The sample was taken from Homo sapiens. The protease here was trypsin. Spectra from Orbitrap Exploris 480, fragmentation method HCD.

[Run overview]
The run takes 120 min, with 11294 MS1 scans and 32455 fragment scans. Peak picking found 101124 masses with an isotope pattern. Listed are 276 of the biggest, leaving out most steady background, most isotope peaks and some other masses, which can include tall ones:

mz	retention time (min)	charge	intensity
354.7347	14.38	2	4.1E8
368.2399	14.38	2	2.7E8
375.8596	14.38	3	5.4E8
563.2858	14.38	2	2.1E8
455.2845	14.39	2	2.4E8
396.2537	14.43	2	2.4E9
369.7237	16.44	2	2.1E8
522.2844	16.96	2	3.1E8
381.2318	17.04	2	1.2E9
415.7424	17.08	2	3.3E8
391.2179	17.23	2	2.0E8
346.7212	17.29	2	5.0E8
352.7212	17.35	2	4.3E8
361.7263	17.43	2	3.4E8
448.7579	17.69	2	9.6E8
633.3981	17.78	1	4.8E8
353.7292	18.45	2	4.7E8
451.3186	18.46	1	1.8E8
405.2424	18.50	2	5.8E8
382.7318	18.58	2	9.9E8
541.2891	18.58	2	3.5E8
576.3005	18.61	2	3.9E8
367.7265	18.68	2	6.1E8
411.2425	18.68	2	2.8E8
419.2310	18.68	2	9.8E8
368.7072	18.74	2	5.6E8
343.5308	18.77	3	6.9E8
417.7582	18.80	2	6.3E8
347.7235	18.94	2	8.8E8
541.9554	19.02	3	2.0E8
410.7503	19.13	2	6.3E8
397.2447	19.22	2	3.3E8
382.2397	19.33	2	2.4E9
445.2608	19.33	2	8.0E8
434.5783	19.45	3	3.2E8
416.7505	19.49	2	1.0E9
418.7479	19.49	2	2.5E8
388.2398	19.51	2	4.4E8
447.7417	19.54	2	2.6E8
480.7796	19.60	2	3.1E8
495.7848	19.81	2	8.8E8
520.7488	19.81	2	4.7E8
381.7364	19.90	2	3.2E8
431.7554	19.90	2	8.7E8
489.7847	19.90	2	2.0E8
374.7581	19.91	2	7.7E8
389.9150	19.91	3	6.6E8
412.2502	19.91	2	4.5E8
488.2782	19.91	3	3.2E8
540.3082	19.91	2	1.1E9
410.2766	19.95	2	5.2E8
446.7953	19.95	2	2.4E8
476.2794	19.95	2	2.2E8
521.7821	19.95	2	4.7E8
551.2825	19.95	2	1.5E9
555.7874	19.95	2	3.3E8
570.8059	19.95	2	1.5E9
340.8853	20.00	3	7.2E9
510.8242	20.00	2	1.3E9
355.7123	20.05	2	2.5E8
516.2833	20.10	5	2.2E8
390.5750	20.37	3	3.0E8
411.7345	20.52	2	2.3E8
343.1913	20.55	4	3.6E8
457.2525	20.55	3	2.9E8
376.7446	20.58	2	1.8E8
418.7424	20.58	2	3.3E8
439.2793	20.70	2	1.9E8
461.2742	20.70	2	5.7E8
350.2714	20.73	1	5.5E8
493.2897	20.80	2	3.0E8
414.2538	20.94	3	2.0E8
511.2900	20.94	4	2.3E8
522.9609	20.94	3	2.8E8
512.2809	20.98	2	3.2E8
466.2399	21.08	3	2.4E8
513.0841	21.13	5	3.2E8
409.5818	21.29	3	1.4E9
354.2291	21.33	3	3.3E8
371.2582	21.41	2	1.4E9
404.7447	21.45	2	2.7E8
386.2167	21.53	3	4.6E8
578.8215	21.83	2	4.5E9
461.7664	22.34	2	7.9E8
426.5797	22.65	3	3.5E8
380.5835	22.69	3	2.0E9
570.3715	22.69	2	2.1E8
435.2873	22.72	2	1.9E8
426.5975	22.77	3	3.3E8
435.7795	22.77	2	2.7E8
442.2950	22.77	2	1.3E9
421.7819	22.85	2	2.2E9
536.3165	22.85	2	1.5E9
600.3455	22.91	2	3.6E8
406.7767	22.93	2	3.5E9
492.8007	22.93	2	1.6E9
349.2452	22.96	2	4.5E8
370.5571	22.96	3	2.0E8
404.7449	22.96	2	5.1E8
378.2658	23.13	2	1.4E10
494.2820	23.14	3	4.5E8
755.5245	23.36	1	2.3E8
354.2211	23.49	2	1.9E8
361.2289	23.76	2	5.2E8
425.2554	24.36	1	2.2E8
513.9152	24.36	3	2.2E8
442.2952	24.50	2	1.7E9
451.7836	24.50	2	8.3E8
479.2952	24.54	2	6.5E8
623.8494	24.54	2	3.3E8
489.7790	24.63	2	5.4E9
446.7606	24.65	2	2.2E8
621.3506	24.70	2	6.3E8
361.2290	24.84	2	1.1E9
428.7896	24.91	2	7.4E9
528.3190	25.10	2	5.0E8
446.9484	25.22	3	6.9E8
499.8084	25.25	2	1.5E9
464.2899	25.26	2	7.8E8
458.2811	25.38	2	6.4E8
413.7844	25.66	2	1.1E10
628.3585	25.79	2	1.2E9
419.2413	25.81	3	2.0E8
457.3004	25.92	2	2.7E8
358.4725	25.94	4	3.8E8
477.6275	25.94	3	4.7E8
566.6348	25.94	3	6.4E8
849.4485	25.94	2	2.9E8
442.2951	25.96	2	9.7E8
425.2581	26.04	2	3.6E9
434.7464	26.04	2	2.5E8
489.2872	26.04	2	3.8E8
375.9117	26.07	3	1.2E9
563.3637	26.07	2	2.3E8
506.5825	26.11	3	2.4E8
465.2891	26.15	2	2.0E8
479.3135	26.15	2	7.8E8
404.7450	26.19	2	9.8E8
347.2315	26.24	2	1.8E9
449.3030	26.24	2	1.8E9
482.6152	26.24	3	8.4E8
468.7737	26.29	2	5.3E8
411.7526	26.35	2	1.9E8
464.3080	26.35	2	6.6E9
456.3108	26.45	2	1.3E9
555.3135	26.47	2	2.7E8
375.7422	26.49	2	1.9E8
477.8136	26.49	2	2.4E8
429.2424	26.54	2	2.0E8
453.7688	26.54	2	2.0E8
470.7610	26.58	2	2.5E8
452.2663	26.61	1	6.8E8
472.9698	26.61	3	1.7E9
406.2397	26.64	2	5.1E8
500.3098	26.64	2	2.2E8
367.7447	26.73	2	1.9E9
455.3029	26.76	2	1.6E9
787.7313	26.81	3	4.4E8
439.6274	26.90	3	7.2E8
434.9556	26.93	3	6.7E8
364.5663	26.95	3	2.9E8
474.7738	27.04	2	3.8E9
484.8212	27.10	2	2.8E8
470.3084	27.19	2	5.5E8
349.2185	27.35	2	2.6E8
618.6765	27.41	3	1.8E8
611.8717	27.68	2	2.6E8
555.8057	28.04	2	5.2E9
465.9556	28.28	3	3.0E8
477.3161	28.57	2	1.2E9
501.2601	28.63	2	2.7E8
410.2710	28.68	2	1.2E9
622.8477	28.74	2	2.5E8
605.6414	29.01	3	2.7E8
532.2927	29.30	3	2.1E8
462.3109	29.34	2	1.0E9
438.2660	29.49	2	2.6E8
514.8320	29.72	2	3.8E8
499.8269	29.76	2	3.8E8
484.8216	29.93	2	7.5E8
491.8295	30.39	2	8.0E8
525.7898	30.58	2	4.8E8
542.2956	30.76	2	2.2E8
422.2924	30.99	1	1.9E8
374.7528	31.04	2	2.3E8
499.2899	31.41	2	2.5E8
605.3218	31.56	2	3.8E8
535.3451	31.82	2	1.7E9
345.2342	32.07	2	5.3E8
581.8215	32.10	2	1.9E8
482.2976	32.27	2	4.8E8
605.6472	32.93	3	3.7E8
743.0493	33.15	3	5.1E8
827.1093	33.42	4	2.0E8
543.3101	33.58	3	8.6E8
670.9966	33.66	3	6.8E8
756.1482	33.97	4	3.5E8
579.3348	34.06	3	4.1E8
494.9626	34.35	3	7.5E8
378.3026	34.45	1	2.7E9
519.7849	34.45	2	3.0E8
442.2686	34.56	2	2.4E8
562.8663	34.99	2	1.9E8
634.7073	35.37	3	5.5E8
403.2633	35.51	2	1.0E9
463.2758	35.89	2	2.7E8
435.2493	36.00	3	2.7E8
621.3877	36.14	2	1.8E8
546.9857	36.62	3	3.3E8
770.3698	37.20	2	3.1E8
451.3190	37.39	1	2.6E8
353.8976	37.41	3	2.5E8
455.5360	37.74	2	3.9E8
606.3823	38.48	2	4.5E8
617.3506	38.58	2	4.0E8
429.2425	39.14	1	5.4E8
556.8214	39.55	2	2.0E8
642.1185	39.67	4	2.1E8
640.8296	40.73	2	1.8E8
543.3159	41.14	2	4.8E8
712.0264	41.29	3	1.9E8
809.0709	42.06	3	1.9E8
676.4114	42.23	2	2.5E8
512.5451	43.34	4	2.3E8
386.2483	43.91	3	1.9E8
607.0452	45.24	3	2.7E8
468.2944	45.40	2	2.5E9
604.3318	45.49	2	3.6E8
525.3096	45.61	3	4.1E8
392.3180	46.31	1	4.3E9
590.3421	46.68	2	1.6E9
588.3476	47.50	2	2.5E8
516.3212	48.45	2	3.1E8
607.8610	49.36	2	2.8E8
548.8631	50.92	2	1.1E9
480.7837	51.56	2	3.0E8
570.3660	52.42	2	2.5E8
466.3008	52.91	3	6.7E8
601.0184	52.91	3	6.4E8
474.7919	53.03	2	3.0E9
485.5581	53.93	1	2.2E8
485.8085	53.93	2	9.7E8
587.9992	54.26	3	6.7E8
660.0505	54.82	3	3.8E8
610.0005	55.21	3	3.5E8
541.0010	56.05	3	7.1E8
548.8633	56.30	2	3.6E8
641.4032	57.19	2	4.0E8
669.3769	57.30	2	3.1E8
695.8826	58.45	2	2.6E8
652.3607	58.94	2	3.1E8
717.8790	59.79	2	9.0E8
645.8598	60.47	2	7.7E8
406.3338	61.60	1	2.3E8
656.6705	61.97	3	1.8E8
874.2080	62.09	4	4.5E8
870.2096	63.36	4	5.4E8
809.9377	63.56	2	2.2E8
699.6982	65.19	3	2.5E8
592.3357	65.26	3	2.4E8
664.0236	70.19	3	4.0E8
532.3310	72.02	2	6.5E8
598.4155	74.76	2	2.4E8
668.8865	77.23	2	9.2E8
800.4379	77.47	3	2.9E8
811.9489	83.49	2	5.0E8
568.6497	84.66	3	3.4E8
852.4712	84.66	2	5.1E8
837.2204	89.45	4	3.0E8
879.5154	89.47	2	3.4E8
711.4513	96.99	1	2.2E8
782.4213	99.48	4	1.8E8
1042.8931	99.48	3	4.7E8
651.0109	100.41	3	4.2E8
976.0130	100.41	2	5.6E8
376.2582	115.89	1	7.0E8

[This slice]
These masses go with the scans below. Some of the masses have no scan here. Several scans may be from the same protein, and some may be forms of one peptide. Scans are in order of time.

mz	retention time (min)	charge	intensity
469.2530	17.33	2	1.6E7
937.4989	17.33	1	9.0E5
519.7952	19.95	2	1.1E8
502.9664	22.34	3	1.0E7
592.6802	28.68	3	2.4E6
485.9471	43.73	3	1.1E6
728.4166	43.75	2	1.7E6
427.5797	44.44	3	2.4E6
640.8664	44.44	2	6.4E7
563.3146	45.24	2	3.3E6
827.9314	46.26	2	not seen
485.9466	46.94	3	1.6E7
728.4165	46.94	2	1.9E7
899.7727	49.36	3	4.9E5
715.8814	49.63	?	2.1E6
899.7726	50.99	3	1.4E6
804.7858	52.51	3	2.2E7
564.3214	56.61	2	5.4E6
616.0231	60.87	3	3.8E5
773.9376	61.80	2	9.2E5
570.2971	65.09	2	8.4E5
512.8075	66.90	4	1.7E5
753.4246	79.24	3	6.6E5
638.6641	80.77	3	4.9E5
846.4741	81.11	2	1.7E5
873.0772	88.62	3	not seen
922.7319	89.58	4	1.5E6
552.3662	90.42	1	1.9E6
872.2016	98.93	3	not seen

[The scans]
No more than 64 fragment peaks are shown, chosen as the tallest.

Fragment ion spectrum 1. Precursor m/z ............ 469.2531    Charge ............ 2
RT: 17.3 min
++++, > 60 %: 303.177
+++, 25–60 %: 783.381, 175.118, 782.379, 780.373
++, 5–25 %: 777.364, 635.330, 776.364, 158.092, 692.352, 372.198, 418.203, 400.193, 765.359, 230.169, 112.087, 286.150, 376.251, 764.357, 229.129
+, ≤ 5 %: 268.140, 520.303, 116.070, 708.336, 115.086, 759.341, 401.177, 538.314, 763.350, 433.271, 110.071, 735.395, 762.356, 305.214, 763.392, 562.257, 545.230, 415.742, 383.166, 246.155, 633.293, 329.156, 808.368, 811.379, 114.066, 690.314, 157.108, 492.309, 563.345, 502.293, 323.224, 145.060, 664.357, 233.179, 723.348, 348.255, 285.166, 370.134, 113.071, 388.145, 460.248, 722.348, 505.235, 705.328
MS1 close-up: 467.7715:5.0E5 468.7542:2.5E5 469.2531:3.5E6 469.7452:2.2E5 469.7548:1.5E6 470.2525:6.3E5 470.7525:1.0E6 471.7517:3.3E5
Top candidate: (tmtpro)-AGSDGAR - 0.90
What each peak is:
303.18 y3
175.12 y1
635.33 b4
158.09 y1-NH3
692.35 b5
418.20 y4
400.19 y4-H2O
112.09 imm(R-NH3)
286.15 y3-NH3
376.25 b1
229.13 y2-NH3
520.30 b3
401.18 y4-NH3
433.27 b2
735.40 a6
305.21 tag ion
763.39 b6
562.26 y6
545.23 y6-NH3
246.16 y2
157.11 y1-H2O
492.31 a3
502.29 b3-H2O
145.06 int. GS
664.36 a5
348.26 a1
285.17 y3-H2O
460.25 parent-H2O++
505.24 y5

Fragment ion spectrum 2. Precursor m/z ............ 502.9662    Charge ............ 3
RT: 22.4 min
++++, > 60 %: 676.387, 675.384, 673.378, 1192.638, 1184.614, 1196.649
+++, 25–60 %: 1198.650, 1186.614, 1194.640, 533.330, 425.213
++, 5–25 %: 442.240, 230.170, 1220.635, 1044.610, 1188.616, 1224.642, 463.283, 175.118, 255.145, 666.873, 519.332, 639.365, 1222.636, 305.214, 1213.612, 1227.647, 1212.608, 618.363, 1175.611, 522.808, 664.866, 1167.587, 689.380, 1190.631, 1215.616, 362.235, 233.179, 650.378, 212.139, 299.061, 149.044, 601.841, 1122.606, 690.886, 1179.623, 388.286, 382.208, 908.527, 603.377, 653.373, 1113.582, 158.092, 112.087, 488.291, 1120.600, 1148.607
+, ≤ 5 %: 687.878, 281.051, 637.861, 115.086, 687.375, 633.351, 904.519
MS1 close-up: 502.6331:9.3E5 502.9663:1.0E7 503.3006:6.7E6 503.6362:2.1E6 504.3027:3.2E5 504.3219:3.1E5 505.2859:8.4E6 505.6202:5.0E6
Top candidate: (tmtpro)-GTP(ox)GK(tmtpro)P(ox)GPR - 0.75; else anything else - 0.25
What each peak is:
533.33 b5++
425.21 y4-NH3
442.24 y4
1044.61 y7
463.28 b2
175.12 y1
255.15 y2-NH3
305.21 tag ion
618.36 b7++
522.81 y7++
362.24 b1
158.09 y1-NH3
112.09 imm(R-NH3)
633.35 b4

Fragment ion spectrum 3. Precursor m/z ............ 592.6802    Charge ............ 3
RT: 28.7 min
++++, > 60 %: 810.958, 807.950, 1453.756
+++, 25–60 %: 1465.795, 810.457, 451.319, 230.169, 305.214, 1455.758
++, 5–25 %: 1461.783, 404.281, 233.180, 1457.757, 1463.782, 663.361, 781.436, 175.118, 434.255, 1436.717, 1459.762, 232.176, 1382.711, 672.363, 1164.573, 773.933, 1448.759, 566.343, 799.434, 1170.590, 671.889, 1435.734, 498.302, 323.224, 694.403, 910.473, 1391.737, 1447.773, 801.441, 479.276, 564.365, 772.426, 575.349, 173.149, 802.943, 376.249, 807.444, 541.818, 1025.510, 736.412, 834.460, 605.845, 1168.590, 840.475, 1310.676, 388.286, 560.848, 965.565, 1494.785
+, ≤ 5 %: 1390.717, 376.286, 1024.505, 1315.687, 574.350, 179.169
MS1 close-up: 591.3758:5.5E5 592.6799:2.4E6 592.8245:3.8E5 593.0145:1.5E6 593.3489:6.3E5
Top candidate: (tmtpro)-EK(tmtpro)ESQDK(tmtpro) - 0.90
What each peak is:
451.32 y1
305.21 tag ion
663.36 b6++
781.44 y4
434.26 b1
566.34 y2
671.89 y6++
498.30 b3++
694.40 y3
910.47 y5
541.82 b4++
605.85 b5++

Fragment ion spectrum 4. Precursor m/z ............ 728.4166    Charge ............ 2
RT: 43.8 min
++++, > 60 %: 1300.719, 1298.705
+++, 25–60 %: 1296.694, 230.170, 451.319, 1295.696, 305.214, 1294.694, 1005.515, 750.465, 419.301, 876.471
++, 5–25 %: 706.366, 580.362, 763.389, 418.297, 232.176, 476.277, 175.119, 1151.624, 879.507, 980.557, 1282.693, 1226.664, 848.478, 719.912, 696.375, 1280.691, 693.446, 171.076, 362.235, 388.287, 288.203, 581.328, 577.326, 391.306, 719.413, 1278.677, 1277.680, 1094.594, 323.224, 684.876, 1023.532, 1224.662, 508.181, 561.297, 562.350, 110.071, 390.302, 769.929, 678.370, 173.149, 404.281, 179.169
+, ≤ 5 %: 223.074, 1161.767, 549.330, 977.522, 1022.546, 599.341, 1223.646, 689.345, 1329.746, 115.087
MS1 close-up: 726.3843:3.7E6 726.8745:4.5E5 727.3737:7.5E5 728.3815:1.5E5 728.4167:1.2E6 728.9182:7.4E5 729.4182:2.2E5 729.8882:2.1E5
Top candidate: (tmtpro)-GNTEGLQ(deam)K(tmtpro) - 0.99
What each peak is:
451.32 y1
305.21 tag ion
1005.52 b7
750.47 y4
876.47 b6
706.37 b4
580.36 y2
763.39 b5
476.28 b2
879.51 y5
980.56 y6
848.48 a6
719.91 parent-H2O++ isotope
693.45 y3
362.24 b1
577.33 b3
719.41 parent-H2O++
1094.59 y7
562.35 y2-H2O
678.37 a4
549.33 a3
977.52 a7
689.35 b4-NH3

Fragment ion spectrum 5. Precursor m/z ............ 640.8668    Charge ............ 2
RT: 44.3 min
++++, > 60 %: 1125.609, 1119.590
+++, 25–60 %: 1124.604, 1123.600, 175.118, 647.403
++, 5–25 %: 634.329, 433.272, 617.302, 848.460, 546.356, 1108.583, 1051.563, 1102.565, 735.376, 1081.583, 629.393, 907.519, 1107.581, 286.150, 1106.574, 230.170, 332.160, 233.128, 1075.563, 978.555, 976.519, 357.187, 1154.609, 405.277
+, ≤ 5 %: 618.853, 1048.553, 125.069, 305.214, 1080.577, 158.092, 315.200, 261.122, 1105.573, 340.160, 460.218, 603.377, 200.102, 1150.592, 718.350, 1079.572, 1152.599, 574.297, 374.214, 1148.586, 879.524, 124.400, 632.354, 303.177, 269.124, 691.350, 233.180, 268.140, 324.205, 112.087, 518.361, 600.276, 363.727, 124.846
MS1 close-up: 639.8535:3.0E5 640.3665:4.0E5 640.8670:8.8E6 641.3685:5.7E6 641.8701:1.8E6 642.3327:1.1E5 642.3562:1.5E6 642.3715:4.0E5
Top candidate: (tmtpro)-QLTPYAQR - 0.99
What each peak is:
175.12 y1
647.40 b3
634.33 y5
433.27 b1
617.30 y5-NH3
848.46 y7
546.36 b2
735.38 y6
629.39 b3-H2O
907.52 b5
286.15 y2-NH3
332.16 int. PYA
978.56 b6
357.19 y3-NH3
405.28 a1
305.21 tag ion
158.09 y1-NH3
460.22 int. PYAQ
718.35 y6-NH3
374.21 y3
879.52 a5
632.35 parent-NH3++
303.18 y2
112.09 imm(R-NH3)
518.36 a2

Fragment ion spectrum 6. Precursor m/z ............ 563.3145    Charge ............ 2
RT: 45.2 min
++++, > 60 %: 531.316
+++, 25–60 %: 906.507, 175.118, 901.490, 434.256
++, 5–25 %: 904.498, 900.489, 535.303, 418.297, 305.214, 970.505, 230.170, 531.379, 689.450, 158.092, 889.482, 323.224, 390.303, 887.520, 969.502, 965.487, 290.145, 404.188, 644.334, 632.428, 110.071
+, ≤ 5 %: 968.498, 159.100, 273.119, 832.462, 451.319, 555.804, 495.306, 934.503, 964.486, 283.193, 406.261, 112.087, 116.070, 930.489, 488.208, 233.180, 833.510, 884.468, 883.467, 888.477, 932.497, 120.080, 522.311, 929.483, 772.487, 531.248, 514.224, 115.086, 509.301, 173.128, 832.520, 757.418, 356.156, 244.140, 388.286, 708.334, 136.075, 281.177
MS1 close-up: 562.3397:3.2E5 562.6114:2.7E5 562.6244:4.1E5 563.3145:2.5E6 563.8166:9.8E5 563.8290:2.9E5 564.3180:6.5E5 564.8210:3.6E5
Top candidate: (tmtpro)-LITGM(ox)DR - 0.99
What each peak is:
531.32 parent-CH4SO++
175.12 y1
418.30 b1
305.21 tag ion
531.38 b2
689.45 b4
158.09 y1-NH3
390.30 a1
290.15 y2
644.33 y6-CH4SO
632.43 b3
273.12 y2-NH3
112.09 imm(R-NH3)
772.49 b5-CH4SO
531.25 y5-CH4SO
708.33 y6

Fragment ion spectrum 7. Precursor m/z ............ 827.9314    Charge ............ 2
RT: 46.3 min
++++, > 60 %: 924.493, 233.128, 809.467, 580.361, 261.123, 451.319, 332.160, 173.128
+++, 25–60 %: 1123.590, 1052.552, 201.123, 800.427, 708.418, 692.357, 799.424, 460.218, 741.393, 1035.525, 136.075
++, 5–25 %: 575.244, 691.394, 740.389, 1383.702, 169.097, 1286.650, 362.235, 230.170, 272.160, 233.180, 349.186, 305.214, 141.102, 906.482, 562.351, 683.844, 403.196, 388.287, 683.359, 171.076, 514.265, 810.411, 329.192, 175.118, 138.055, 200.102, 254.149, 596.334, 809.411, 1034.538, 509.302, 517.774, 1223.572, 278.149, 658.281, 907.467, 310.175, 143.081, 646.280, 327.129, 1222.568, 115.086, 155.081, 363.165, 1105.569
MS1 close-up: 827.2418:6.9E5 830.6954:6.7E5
Top candidate: SLAPYAQDTQEK(tmtpro) - 0.99
What each peak is:
924.49 y5
233.13 int. PY-CO
809.47 y4
580.36 y2
261.12 int. PY
451.32 y1
332.16 int. APY
173.13 a2
1123.59 y7
1052.55 y6
201.12 b2
708.42 y3
692.36 y9++
460.22 int. PYAQ
1035.53 y6-NH3
136.08 imm(Y)
575.24 int. PYAQD
691.39 y3-NH3
1383.70 y9
169.10 int. AP
1286.65 y8
272.16 b3
305.21 tag ion
141.10 int. AP-CO
906.48 y5-H2O
562.35 y2-H2O
683.84 y9-NH3++
403.20 int. APYA
514.27 b5-H2O
200.10 int. AQ
254.15 b3-H2O
1034.54 y6-H2O
517.77 y6-H2O++
907.47 y5-NH3
363.17 int. YAQ
1105.57 y7-H2O

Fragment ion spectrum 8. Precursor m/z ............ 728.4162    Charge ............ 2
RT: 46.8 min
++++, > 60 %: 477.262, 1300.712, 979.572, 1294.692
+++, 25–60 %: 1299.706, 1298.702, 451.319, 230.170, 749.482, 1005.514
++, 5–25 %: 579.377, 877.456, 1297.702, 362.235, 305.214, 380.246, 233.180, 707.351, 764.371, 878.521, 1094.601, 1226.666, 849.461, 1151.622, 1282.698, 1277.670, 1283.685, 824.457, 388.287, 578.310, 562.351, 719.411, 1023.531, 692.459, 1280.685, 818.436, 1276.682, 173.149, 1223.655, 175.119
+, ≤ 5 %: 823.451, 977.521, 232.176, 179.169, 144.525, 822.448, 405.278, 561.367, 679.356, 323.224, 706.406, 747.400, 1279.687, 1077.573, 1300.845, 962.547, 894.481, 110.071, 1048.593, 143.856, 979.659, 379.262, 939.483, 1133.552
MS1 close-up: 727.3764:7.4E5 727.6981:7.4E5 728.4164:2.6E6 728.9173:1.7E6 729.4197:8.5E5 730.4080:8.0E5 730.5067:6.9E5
Same precursor as scan 4, but 3 min later. A modification may sit on another residue here, which would move the fragments between the two sites. Recurring here: that scan's b1, b7, y1 and y7.
Top candidate: (tmtpro)-GN(deam)TEGLQK(tmtpro) - 0.99
What each peak is:
477.26 b2
979.57 y6
451.32 y1
749.48 y4
1005.51 b7
579.38 y2
877.46 b6
362.24 b1
305.21 tag ion
707.35 b4
764.37 b5
878.52 y5
1094.60 y7
849.46 a6
578.31 b3
562.35 y2-NH3
719.41 parent-H2O++
692.46 y3
977.52 a7
561.37 y2-H2O
679.36 a4
1077.57 y7-NH3
962.55 y6-NH3

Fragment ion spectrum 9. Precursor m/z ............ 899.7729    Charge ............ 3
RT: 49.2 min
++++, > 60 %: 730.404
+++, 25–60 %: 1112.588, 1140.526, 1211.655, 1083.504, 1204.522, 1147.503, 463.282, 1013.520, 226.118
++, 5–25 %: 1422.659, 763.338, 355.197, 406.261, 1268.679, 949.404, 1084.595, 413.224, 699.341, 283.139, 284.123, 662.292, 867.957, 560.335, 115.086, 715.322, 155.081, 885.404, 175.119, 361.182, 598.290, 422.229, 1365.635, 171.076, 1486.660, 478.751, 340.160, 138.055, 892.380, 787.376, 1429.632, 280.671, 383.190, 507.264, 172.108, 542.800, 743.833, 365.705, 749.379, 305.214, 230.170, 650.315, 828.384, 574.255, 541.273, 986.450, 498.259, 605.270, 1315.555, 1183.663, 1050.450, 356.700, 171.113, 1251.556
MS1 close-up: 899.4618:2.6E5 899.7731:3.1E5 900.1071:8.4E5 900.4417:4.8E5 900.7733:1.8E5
Top candidate: (tmtpro)-TGPP(ox)GP(ox)P(ox)GVVGPQGPTGETGPM(ox)GER - 0.50; else (tmtpro)-TGPP(ox)GP(ox)P(ox)GVVGPQGPTGETGP(ox)MGER - 0.20; else anything else - 0.30
What each peak is, assuming the first:
730.40 b5
1112.59 b9
1140.53 y12-CH4SO
1211.66 b10
1083.50 y11-CH4SO
1204.52 y12
1147.50 y11
463.28 b2
1013.52 b8
226.12 int. PQ
1422.66 y15-CH4SO
763.34 y7
406.26 b1
1268.68 b11
949.40 y9
1084.60 a9
699.34 y7-CH4SO
283.14 int. GPQ
284.12 int. P(ox)GP(ox)
662.29 y6
560.34 b3
715.32 y14++
155.08 int. GP
885.40 y9-CH4SO
175.12 y1
361.18 y3
598.29 y6-CH4SO
1365.64 y14-CH4SO
171.08 int. P(ox)G
1486.66 y15
340.16 int. GPQG
892.38 y8
1429.63 y14
383.19 int. P(ox)P(ox)GV
743.83 y15++
305.21 tag ion
828.38 y8-CH4SO
574.26 y11++
541.27 y5-CH4SO
986.45 y10-CH4SO
605.27 y5
1315.56 y13-NH3
1183.66 a10
1050.45 y10

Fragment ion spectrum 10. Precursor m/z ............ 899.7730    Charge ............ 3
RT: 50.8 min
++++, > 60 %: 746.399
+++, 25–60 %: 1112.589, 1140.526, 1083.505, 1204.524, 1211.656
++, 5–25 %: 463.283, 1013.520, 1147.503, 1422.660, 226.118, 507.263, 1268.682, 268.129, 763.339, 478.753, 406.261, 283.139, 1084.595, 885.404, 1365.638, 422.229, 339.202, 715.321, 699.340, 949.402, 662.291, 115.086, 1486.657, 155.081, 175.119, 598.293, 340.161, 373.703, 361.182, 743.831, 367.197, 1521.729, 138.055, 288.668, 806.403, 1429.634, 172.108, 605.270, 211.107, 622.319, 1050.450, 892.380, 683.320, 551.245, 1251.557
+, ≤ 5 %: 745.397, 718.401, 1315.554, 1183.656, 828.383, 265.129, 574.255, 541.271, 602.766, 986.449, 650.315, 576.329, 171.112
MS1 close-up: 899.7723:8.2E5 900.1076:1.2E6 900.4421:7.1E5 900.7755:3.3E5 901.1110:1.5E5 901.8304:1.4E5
Top candidate: (tmtpro)-TGP(ox)P(ox)GPP(ox)GVVGPQGPTGETGPM(ox)GER - 0.50; else (tmtpro)-TGP(ox)P(ox)GPP(ox)GVVGPQGPTGETGP(ox)MGER - 0.20; else anything else - 0.30
What each peak is, assuming the first:
746.40 b5
1112.59 b9
1140.53 y12-CH4SO
1083.51 y11-CH4SO
1204.52 y12
1211.66 b10
463.28 b2
1013.52 b8
1147.50 y11
1422.66 y15-CH4SO
226.12 int. PQ
1268.68 b11
268.13 int. P(ox)GP
763.34 y7
406.26 b1
283.14 int. GPQ
1084.60 a9
885.40 y9-CH4SO
1365.64 y14-CH4SO
715.32 y14++
699.34 y7-CH4SO
949.40 y9
662.29 y6
1486.66 y15
155.08 int. GP
175.12 y1
598.29 y6-CH4SO
340.16 int. GPQG
361.18 y3
743.83 y15++
367.20 int. PP(ox)GV
1521.73 y16-CH4SO
1429.63 y14
605.27 y5
211.11 int. PP(ox)
1050.45 y10
892.38 y8
683.32 y14-CH4SO++
551.25 int. P(ox)P(ox)GPP(ox)G
718.40 a5
1315.55 y13-NH3
1183.66 a10
828.38 y8-CH4SO
574.26 y11++
541.27 y5-CH4SO
602.77 y12++
986.45 y10-CH4SO
576.33 b3

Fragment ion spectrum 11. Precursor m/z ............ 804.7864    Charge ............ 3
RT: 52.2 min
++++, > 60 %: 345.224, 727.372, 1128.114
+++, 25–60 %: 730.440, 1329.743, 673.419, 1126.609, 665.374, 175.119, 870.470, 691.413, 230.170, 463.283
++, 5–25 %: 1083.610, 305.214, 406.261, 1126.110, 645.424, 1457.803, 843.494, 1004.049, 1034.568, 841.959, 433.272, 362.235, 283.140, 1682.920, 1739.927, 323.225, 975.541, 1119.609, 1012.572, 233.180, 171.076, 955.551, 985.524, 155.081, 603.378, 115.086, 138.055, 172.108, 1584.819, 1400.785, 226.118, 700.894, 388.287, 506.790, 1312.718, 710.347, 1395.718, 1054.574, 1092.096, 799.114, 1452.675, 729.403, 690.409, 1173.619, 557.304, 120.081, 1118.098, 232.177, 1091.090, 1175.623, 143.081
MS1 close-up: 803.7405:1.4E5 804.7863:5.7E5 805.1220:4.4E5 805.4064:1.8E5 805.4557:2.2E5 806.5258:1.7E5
Top candidate: (tmtpro)-TGPIGPQGAP(ox)GK(tmtpro)P(ox)GPDGLR - 0.75; else anything else - 0.25
What each peak is:
345.22 y3
727.37 y7
730.44 b5
1329.74 y10
673.42 b4
665.37 y10++
175.12 y1
870.47 y15++
463.28 b2
1083.61 b9
305.21 tag ion
406.26 b1
645.42 a4
1457.80 y12
843.49 b12++
1004.05 y18++
1034.57 b16++
841.96 y14++
283.14 int. GPQ
1682.92 y14
1739.93 y15
975.54 y17++
1012.57 b8
171.08 int. P(ox)G
955.55 b7
155.08 int. GP
603.38 int. P(ox)GK(tmtpro)
1400.79 y11
226.12 int. PQ
700.89 y11++
1312.72 y10-NH3
710.35 y7-NH3
1054.57 b17-NH3++
799.11 parent-NH3+++
729.40 y12++
557.30 y5
143.08 int. P(ox)G-CO

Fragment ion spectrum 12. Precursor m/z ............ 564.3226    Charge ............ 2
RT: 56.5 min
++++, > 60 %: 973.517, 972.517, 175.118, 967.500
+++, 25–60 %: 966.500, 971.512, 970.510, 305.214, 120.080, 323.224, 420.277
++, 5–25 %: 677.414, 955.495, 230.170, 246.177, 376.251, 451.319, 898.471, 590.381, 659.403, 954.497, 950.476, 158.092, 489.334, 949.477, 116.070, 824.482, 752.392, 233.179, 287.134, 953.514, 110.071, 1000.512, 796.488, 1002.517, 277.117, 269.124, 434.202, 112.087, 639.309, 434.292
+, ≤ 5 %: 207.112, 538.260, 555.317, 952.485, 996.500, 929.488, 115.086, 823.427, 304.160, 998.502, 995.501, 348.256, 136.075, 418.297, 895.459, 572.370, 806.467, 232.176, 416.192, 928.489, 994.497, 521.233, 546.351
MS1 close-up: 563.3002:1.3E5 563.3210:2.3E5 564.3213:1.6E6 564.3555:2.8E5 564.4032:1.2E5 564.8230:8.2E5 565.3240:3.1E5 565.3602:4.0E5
Top candidate: (tmtpro)-ALTSFER - 0.99
What each peak is:
175.12 y1
305.21 tag ion
120.08 imm(F)
677.41 b4
376.25 b1
590.38 b3
659.40 b4-H2O
158.09 y1-NH3
489.33 b2
824.48 b5
752.39 y6
287.13 y2-NH3
796.49 a5
434.20 y3-NH3
112.09 imm(R-NH3)
639.31 y5
538.26 y4
555.32 parent-H2O++
304.16 y2
348.26 a1
572.37 b3-H2O
806.47 b5-H2O
521.23 y4-NH3

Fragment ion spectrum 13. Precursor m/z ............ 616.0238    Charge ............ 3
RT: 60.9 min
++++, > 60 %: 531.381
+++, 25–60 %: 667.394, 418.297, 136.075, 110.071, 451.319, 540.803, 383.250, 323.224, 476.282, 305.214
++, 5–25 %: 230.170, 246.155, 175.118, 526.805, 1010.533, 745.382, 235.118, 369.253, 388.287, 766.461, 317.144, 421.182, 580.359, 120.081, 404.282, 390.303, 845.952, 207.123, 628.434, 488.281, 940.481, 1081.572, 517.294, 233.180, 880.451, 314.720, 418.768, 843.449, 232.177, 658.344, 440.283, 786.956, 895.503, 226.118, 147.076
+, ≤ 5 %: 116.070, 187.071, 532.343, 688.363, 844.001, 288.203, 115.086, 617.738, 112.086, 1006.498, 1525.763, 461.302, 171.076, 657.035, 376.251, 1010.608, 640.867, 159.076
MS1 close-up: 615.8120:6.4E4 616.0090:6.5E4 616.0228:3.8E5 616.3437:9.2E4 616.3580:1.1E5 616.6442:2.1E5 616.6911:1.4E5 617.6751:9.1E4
Top candidate: (tmtpro)-LLPHAN(deam)EVSQ(deam)K(tmtpro) - 0.99
What each peak is:
531.38 b2
667.39 y3
418.30 b1
110.07 imm(H)
451.32 y1
540.80 b7++
383.25 b4++
476.28 b6++
305.21 tag ion
1010.53 y6
235.12 int. PH
766.46 y4
421.18 int. PHAN(deam)
580.36 y2
390.30 a1
207.12 int. PH-CO
628.43 b3
1081.57 y7
418.77 b5++
658.34 y9++
895.50 y5
187.07 int. AN(deam)
159.08 int. AN(deam)-CO

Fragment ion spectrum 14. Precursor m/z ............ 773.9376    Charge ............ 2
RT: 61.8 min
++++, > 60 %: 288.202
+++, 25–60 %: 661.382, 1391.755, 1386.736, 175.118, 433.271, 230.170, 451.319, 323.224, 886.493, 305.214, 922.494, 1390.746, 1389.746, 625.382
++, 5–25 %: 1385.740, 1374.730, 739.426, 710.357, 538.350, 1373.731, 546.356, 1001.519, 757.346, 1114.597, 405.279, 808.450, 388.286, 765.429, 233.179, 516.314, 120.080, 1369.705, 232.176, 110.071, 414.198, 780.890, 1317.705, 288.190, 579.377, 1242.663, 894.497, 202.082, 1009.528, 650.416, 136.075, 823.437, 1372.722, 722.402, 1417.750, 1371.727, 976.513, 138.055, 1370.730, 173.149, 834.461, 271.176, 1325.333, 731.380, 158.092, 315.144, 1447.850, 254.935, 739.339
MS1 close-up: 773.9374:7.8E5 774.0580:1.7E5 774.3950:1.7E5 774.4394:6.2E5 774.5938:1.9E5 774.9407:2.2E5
Top candidate: (tmtpro)-QLDFNSSK(tmtpro) - 0.99
What each peak is:
661.38 b3
433.27 b1
451.32 y1
886.49 y5
305.21 tag ion
922.49 b5
625.38 y3
739.43 y4
538.35 y2
546.36 b2
1001.52 y6
1114.60 y7
405.28 a1
808.45 b4
765.43 parent-NH3++
120.08 imm(F)
894.50 a5
1009.53 b6
722.40 y4-NH3

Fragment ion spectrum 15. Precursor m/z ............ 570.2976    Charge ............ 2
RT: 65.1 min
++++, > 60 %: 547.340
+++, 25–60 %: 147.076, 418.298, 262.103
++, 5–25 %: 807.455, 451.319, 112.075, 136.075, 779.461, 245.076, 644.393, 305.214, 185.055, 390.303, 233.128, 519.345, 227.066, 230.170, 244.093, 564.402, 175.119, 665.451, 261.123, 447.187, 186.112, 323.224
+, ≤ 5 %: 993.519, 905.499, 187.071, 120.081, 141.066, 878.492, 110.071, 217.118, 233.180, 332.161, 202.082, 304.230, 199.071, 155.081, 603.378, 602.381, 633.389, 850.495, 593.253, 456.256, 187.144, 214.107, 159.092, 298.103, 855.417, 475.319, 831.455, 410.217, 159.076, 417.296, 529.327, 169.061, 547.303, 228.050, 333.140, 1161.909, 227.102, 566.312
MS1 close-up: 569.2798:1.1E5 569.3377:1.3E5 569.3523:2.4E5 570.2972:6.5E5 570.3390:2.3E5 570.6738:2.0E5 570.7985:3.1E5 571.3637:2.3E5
Top candidate: (tmtpro)-LEPYADQ - 0.98
What each peak is:
547.34 b2
147.08 y1
418.30 b1
262.10 y2
807.46 b4
136.08 imm(Y)
779.46 a4
245.08 y2-NH3
644.39 b3
305.21 tag ion
390.30 a1
233.13 int. PY-CO
519.35 a2
244.09 y2-H2O
261.12 int. PY
447.19 int. PYAD
993.52 b6
187.07 int. AD
878.49 b5
332.16 int. PYA
850.50 a5
593.25 y5
159.08 int. AD-CO
529.33 b2-H2O
333.14 y3
227.10 int. EP

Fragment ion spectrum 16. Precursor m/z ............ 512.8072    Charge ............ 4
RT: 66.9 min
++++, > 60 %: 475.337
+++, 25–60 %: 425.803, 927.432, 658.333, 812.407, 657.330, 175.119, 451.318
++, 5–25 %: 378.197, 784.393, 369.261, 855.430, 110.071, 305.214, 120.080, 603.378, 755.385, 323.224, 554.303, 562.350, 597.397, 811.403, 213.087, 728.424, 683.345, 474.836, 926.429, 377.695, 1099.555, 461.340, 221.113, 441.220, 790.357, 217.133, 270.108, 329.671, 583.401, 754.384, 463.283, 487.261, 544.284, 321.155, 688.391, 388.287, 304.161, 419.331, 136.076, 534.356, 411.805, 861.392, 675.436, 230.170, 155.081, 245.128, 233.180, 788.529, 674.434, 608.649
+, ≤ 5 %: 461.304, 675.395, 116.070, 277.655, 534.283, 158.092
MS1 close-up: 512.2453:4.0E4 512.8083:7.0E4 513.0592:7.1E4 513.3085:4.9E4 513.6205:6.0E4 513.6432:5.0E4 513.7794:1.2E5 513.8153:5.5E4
Top candidate: (tmtpro)-K(tmtpro)LVPFATELHER - 0.99
What each peak is:
475.34 b3++
425.80 b2++
175.12 y1
784.39 y6
369.26 b1++
855.43 y7
110.07 imm(H)
305.21 tag ion
120.08 imm(F)
554.30 y4
597.40 b5++
683.35 y5
1099.56 y9
221.11 y3++
441.22 y3
217.13 int. PF-CO
304.16 y2
245.13 int. PF
674.43 b7-H2O++
277.66 y4++
158.09 y1-NH3

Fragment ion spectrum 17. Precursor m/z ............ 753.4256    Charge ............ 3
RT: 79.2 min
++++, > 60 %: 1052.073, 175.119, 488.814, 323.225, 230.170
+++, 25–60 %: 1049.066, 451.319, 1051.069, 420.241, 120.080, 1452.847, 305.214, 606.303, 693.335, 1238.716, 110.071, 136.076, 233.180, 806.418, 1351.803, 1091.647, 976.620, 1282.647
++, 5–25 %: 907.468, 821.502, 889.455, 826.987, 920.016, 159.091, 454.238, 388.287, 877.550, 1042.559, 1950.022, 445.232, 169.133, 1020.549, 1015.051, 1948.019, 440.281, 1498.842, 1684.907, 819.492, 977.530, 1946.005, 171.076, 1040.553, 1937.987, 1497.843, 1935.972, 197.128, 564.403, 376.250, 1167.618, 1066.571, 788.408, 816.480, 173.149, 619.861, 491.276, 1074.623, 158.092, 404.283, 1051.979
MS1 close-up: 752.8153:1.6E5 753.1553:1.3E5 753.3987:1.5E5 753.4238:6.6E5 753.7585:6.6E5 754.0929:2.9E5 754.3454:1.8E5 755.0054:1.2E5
Top candidate: unknown

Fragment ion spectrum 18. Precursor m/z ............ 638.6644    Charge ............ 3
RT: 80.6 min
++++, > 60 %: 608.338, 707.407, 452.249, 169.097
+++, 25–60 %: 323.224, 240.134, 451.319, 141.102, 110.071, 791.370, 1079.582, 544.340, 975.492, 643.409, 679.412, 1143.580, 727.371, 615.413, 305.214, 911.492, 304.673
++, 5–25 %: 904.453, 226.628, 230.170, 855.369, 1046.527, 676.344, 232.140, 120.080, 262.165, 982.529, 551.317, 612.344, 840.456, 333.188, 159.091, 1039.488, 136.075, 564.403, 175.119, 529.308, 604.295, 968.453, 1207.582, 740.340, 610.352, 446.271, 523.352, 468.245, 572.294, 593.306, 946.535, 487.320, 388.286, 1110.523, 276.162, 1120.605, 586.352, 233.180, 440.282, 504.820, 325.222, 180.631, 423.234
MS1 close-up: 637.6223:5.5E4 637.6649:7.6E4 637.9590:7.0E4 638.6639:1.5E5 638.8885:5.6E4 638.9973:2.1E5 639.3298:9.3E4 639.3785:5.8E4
Top candidate: (tmtpro)-M(ox)VGVPAALDMM(diox)LTGR - 0.45; else (tmtpro)-M(ox)VGVPAALDM(diox)MLTGR - 0.45
What each peak is, assuming the first:
608.34 b3
707.41 b4
452.25 b1
240.13 int. PAA
544.34 b3-CH4SO
643.41 b4-CH4SO
679.41 a4
305.21 tag ion
855.37 y7
232.14 y2
551.32 b2
333.19 y3
1039.49 y9
175.12 y1
604.30 y11++
968.45 y8
1207.58 y11
740.34 y6
446.27 y4
468.25 int. PAALD
946.54 b7
487.32 b2-CH4SO
1110.52 y10

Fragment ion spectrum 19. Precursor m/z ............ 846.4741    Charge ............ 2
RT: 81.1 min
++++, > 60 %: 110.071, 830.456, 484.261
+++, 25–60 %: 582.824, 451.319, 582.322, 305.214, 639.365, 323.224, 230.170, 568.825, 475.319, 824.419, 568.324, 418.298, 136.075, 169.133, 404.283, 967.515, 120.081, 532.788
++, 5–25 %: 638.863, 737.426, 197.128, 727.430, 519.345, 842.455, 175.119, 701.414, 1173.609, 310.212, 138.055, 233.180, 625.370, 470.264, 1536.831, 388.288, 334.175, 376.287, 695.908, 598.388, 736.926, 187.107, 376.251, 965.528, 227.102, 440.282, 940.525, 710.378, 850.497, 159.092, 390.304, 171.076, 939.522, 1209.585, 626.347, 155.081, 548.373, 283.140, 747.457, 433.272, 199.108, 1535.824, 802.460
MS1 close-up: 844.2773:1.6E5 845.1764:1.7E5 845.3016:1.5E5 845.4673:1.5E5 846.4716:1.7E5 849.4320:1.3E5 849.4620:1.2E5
Top candidate: (tmtpro)-LTPYADEFK(tmtpro) - 0.99
What each peak is:
451.32 y1
305.21 tag ion
418.30 b1
136.08 imm(Y)
120.08 imm(F)
727.43 y3
519.35 b2
842.46 y4
1173.61 y7
598.39 y2
965.53 b6
850.50 b5
390.30 a1

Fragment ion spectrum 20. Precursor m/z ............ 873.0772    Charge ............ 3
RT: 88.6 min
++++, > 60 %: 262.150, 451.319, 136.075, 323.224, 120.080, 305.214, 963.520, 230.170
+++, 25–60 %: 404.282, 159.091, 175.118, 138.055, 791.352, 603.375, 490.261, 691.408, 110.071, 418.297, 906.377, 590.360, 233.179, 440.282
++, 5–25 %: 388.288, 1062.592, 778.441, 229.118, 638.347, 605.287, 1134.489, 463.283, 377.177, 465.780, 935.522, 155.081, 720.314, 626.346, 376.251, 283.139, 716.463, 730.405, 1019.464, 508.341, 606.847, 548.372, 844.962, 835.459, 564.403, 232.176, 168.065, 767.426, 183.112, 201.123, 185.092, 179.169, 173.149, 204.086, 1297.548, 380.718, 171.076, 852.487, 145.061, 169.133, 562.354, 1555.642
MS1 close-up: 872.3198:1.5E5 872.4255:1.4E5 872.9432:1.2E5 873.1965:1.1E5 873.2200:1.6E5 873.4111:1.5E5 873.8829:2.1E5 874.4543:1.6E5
Top candidate: (tmtpro)-VWTSGQVEEYDLDADDIN(deam)SR - 0.99
What each peak is:
262.15 y2
136.08 imm(Y)
305.21 tag ion
963.52 b6
404.28 b1
159.09 imm(W)
175.12 y1
791.35 y7
490.26 y4
691.41 b3
906.38 y8
590.36 b2
1062.59 b7
778.44 b4
229.12 int. VE
605.29 y5
1134.49 y10
377.18 y3
935.52 a6
720.31 y6
1019.46 y9
835.46 b5
201.12 int. VE-CO
1297.55 y11
145.06 int. SG
1555.64 y13

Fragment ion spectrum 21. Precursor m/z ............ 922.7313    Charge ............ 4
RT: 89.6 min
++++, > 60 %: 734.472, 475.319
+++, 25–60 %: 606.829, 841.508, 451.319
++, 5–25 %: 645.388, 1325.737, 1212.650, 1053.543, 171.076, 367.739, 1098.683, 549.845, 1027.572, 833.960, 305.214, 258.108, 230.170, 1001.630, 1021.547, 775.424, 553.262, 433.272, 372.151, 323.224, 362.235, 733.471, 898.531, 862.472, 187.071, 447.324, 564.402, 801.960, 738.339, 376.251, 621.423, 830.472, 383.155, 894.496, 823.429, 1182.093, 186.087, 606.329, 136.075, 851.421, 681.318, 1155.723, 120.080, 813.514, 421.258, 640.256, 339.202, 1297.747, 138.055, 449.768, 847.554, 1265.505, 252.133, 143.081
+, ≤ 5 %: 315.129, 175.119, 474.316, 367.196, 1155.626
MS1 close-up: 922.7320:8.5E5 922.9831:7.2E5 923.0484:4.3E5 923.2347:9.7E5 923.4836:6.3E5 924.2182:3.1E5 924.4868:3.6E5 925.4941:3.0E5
Top candidate: (tmtpro)-GIP(ox)GPVGEQGLP(ox)GSP(ox)GPDGPP(ox)GPM(ox)GPPGLP(ox)GLK(tmtpro) - 0.35; else (tmtpro)-GIP(ox)GPVGEQGLP(ox)GSP(ox)GPDGPP(ox)GP(ox)MGPPGLP(ox)GLK(tmtpro) - 0.15; else (tmtpro)-GIP(ox)GPVGEQGLP(ox)GSP(ox)GPDGP(ox)P(ox)GPMGPPGLP(ox)GLK(tmtpro) - 0.15; else anything else - 0.35
What each peak is, assuming the first:
734.47 y4
475.32 b2
841.51 b6
451.32 y1
645.39 b4
1325.74 b11
1212.65 b10
1053.54 y19++
171.08 int. P(ox)G
367.74 y4++
1098.68 y8
549.85 y8++
1027.57 b8
833.96 y14++
305.21 tag ion
258.11 int. EQ
1001.63 y7
1021.55 y19-CH4SO++
553.26 int. P(ox)GPVGE
372.15 int. GEQG
362.24 b1
898.53 b7
862.47 y15++
187.07 int. GE
447.32 a2
564.40 y2
801.96 y14-CH4SO++
621.42 y3
830.47 y15-CH4SO++
383.16 int. P(ox)GPD
1182.09 y22++
186.09 int. QG
813.51 a6
1297.75 a11
847.55 y5
252.13 int. GPP
143.08 int. P(ox)G-CO
315.13 int. GEQ
367.20 int. P(ox)GPV
1155.63 b9

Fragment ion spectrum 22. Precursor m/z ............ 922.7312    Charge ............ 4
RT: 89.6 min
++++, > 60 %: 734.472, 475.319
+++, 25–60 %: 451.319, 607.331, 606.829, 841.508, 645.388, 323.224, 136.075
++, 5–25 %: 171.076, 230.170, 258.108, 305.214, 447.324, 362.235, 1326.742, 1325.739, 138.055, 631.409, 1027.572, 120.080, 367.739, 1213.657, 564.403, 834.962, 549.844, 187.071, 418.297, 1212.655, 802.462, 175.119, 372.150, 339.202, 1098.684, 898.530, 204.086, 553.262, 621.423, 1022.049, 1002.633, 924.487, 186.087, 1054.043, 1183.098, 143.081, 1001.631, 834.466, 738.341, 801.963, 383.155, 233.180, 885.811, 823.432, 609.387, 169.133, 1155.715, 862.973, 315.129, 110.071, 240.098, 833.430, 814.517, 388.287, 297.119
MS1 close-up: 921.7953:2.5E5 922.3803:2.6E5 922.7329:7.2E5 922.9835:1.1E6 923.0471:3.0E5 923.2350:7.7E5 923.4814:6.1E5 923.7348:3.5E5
Top candidate: (tmtpro)-GIP(ox)GPVGEQGLP(ox)GSP(ox)GPDGPP(ox)GPM(ox)GPPGLP(ox)GLK(tmtpro) - 0.15; else (tmtpro)-GIP(ox)GPVGEQGLP(ox)GSP(ox)GPDGP(ox)P(ox)GPMGPPGLP(ox)GLK(tmtpro) - 0.05; else (tmtpro)-GIP(ox)GPVGEQGLP(ox)GSP(ox)GP(ox)DGPP(ox)GPMGPPGLP(ox)GLK(tmtpro) - 0.05; else (tmtpro)-GIP(ox)GPVGEQGLP(ox)GSP(ox)GPDGPP(ox)GP(ox)MGPPGLP(ox)GLK(tmtpro) - 0.05; else anything else - 0.70
What each peak is, assuming the first:
734.47 y4
475.32 b2
451.32 y1
841.51 b6
645.39 b4
171.08 int. P(ox)G
258.11 int. EQ
305.21 tag ion
447.32 a2
362.24 b1
1326.74 b11 isotope
1325.74 b11
1027.57 b8
367.74 y4++
1213.66 b10 isotope
564.40 y2
549.84 y8++
187.07 int. GE
1212.66 b10
372.15 int. GEQG
1098.68 y8
898.53 b7
553.26 int. P(ox)GPVGE
621.42 y3
1002.63 y7 isotope
186.09 int. QG
143.08 int. P(ox)G-CO
1001.63 y7
383.16 int. P(ox)GPD
315.13 int. GEQ
240.10 int. EQ-H2O
297.12 int. GEQ-H2O

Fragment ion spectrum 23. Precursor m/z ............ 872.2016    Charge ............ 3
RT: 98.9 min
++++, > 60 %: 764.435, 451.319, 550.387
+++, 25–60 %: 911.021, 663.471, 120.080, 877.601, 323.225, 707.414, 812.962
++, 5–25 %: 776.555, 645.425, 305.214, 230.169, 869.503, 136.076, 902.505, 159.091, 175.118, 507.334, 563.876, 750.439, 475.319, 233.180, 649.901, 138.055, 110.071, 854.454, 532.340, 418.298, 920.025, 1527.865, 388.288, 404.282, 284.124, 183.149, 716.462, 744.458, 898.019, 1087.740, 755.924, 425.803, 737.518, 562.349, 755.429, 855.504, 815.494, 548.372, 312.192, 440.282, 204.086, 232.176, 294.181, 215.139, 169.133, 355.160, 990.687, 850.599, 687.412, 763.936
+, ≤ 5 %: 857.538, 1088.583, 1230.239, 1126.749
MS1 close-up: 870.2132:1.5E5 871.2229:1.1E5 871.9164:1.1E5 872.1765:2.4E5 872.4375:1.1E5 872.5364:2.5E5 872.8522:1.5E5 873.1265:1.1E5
Top candidate: (tmtpro)-K(tmtpro)IYIGDDNPLTLIVK(tmtpro) - 0.99
What each peak is:
764.44 b8++
451.32 y1
550.39 y2
911.02 b11-H2O++
663.47 y3
877.60 y5
707.41 b7++
812.96 b9++
776.56 y4
305.21 tag ion
869.50 b10++
136.08 imm(Y)
507.33 b3++
563.88 b4++
649.90 b6++
920.03 b11++
1527.87 b8
1087.74 y7
755.92 b8-NH3++
425.80 b2++
737.52 b1
755.43 b8-H2O++
312.19 int. PLT
294.18 int. PLT-H2O
215.14 int. LT
990.69 y6
850.60 b2
1126.75 b4

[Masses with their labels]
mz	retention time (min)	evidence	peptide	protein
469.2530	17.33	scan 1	(tmtpro)-AGSDGAR	COL5A1
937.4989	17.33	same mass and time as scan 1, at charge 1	(tmtpro)-AGSDGAR	COL5A1
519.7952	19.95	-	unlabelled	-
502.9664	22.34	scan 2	(tmtpro)-GTP(ox)GK(tmtpro)P(ox)GPR (uncertain)	COL5A1, if the peptide is right
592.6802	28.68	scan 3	(tmtpro)-EK(tmtpro)ESQDK(tmtpro)	APOA4
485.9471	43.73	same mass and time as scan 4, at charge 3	(tmtpro)-GNTEGLQ(deam)K(tmtpro)	APOA4
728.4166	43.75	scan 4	(tmtpro)-GNTEGLQ(deam)K(tmtpro)	APOA4
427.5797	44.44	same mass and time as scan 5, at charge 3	(tmtpro)-QLTPYAQR	APOA4
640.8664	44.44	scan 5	(tmtpro)-QLTPYAQR	APOA4
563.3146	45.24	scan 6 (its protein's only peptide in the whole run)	(tmtpro)-LITGM(ox)DR	FKBP10 (rests on one peptide)
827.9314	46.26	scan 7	SLAPYAQDTQEK(tmtpro)	APOA4
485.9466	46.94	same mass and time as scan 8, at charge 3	(tmtpro)-GN(deam)TEGLQK(tmtpro)	APOA4
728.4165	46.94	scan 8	(tmtpro)-GN(deam)TEGLQK(tmtpro)	APOA4
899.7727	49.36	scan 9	(tmtpro)-TGPP(ox)GP(ox)P(ox)GVVGPQGPTGETGPM(ox)GER (uncertain)	COL5A1, if the peptide is right
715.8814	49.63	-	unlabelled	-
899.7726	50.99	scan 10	(tmtpro)-TGP(ox)P(ox)GPP(ox)GVVGPQGPTGETGPM(ox)GER (uncertain)	COL5A1, if the peptide is right
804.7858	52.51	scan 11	(tmtpro)-TGPIGPQGAP(ox)GK(tmtpro)P(ox)GPDGLR (uncertain)	COL5A1, if the peptide is right
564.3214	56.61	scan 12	(tmtpro)-ALTSFER	HADHA
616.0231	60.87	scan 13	(tmtpro)-LLPHAN(deam)EVSQ(deam)K(tmtpro)	APOA4
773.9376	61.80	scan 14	(tmtpro)-QLDFNSSK(tmtpro)	COPA
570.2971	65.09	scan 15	(tmtpro)-LEPYADQ	APOA4
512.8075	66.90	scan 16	(tmtpro)-K(tmtpro)LVPFATELHER	APOA4
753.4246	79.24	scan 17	unlabelled	-
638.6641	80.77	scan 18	(tmtpro)-M(ox)VGVPAALDMM(diox)LTGR (site uncertain)	HADHA
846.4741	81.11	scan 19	(tmtpro)-LTPYADEFK(tmtpro)	APOA4
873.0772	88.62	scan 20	(tmtpro)-VWTSGQVEEYDLDADDIN(deam)SR	AQP1
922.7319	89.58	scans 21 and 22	(tmtpro)-GIP(ox)GPVGEQGLP(ox)GSP(ox)GPDGPP(ox)GPM(ox)GPPGLP(ox)GLK(tmtpro) (only a guess)	COL5A1, if the peptide is right
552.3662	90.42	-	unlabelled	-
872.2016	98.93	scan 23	(tmtpro)-K(tmtpro)IYIGDDNPLTLIVK(tmtpro)	ITGAV

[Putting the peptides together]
- Scans 3, 4, 5, 7, 8, 13, 15, 16 and 19: 8 peptides of Apolipoprotein A-IV (APOA4, P06727). These scans cover residues 79-90, 113-123, 135-141, 156-163, 201-209, 222-233, 280-287 and 360-366 of its 396 residues.
- Scans 12 and 18: 2 peptides of Trifunctional enzyme subunit alpha, mitochondrial (HADHA, P40939). These scans cover residues 191-205 and 416-422 of its 763 residues.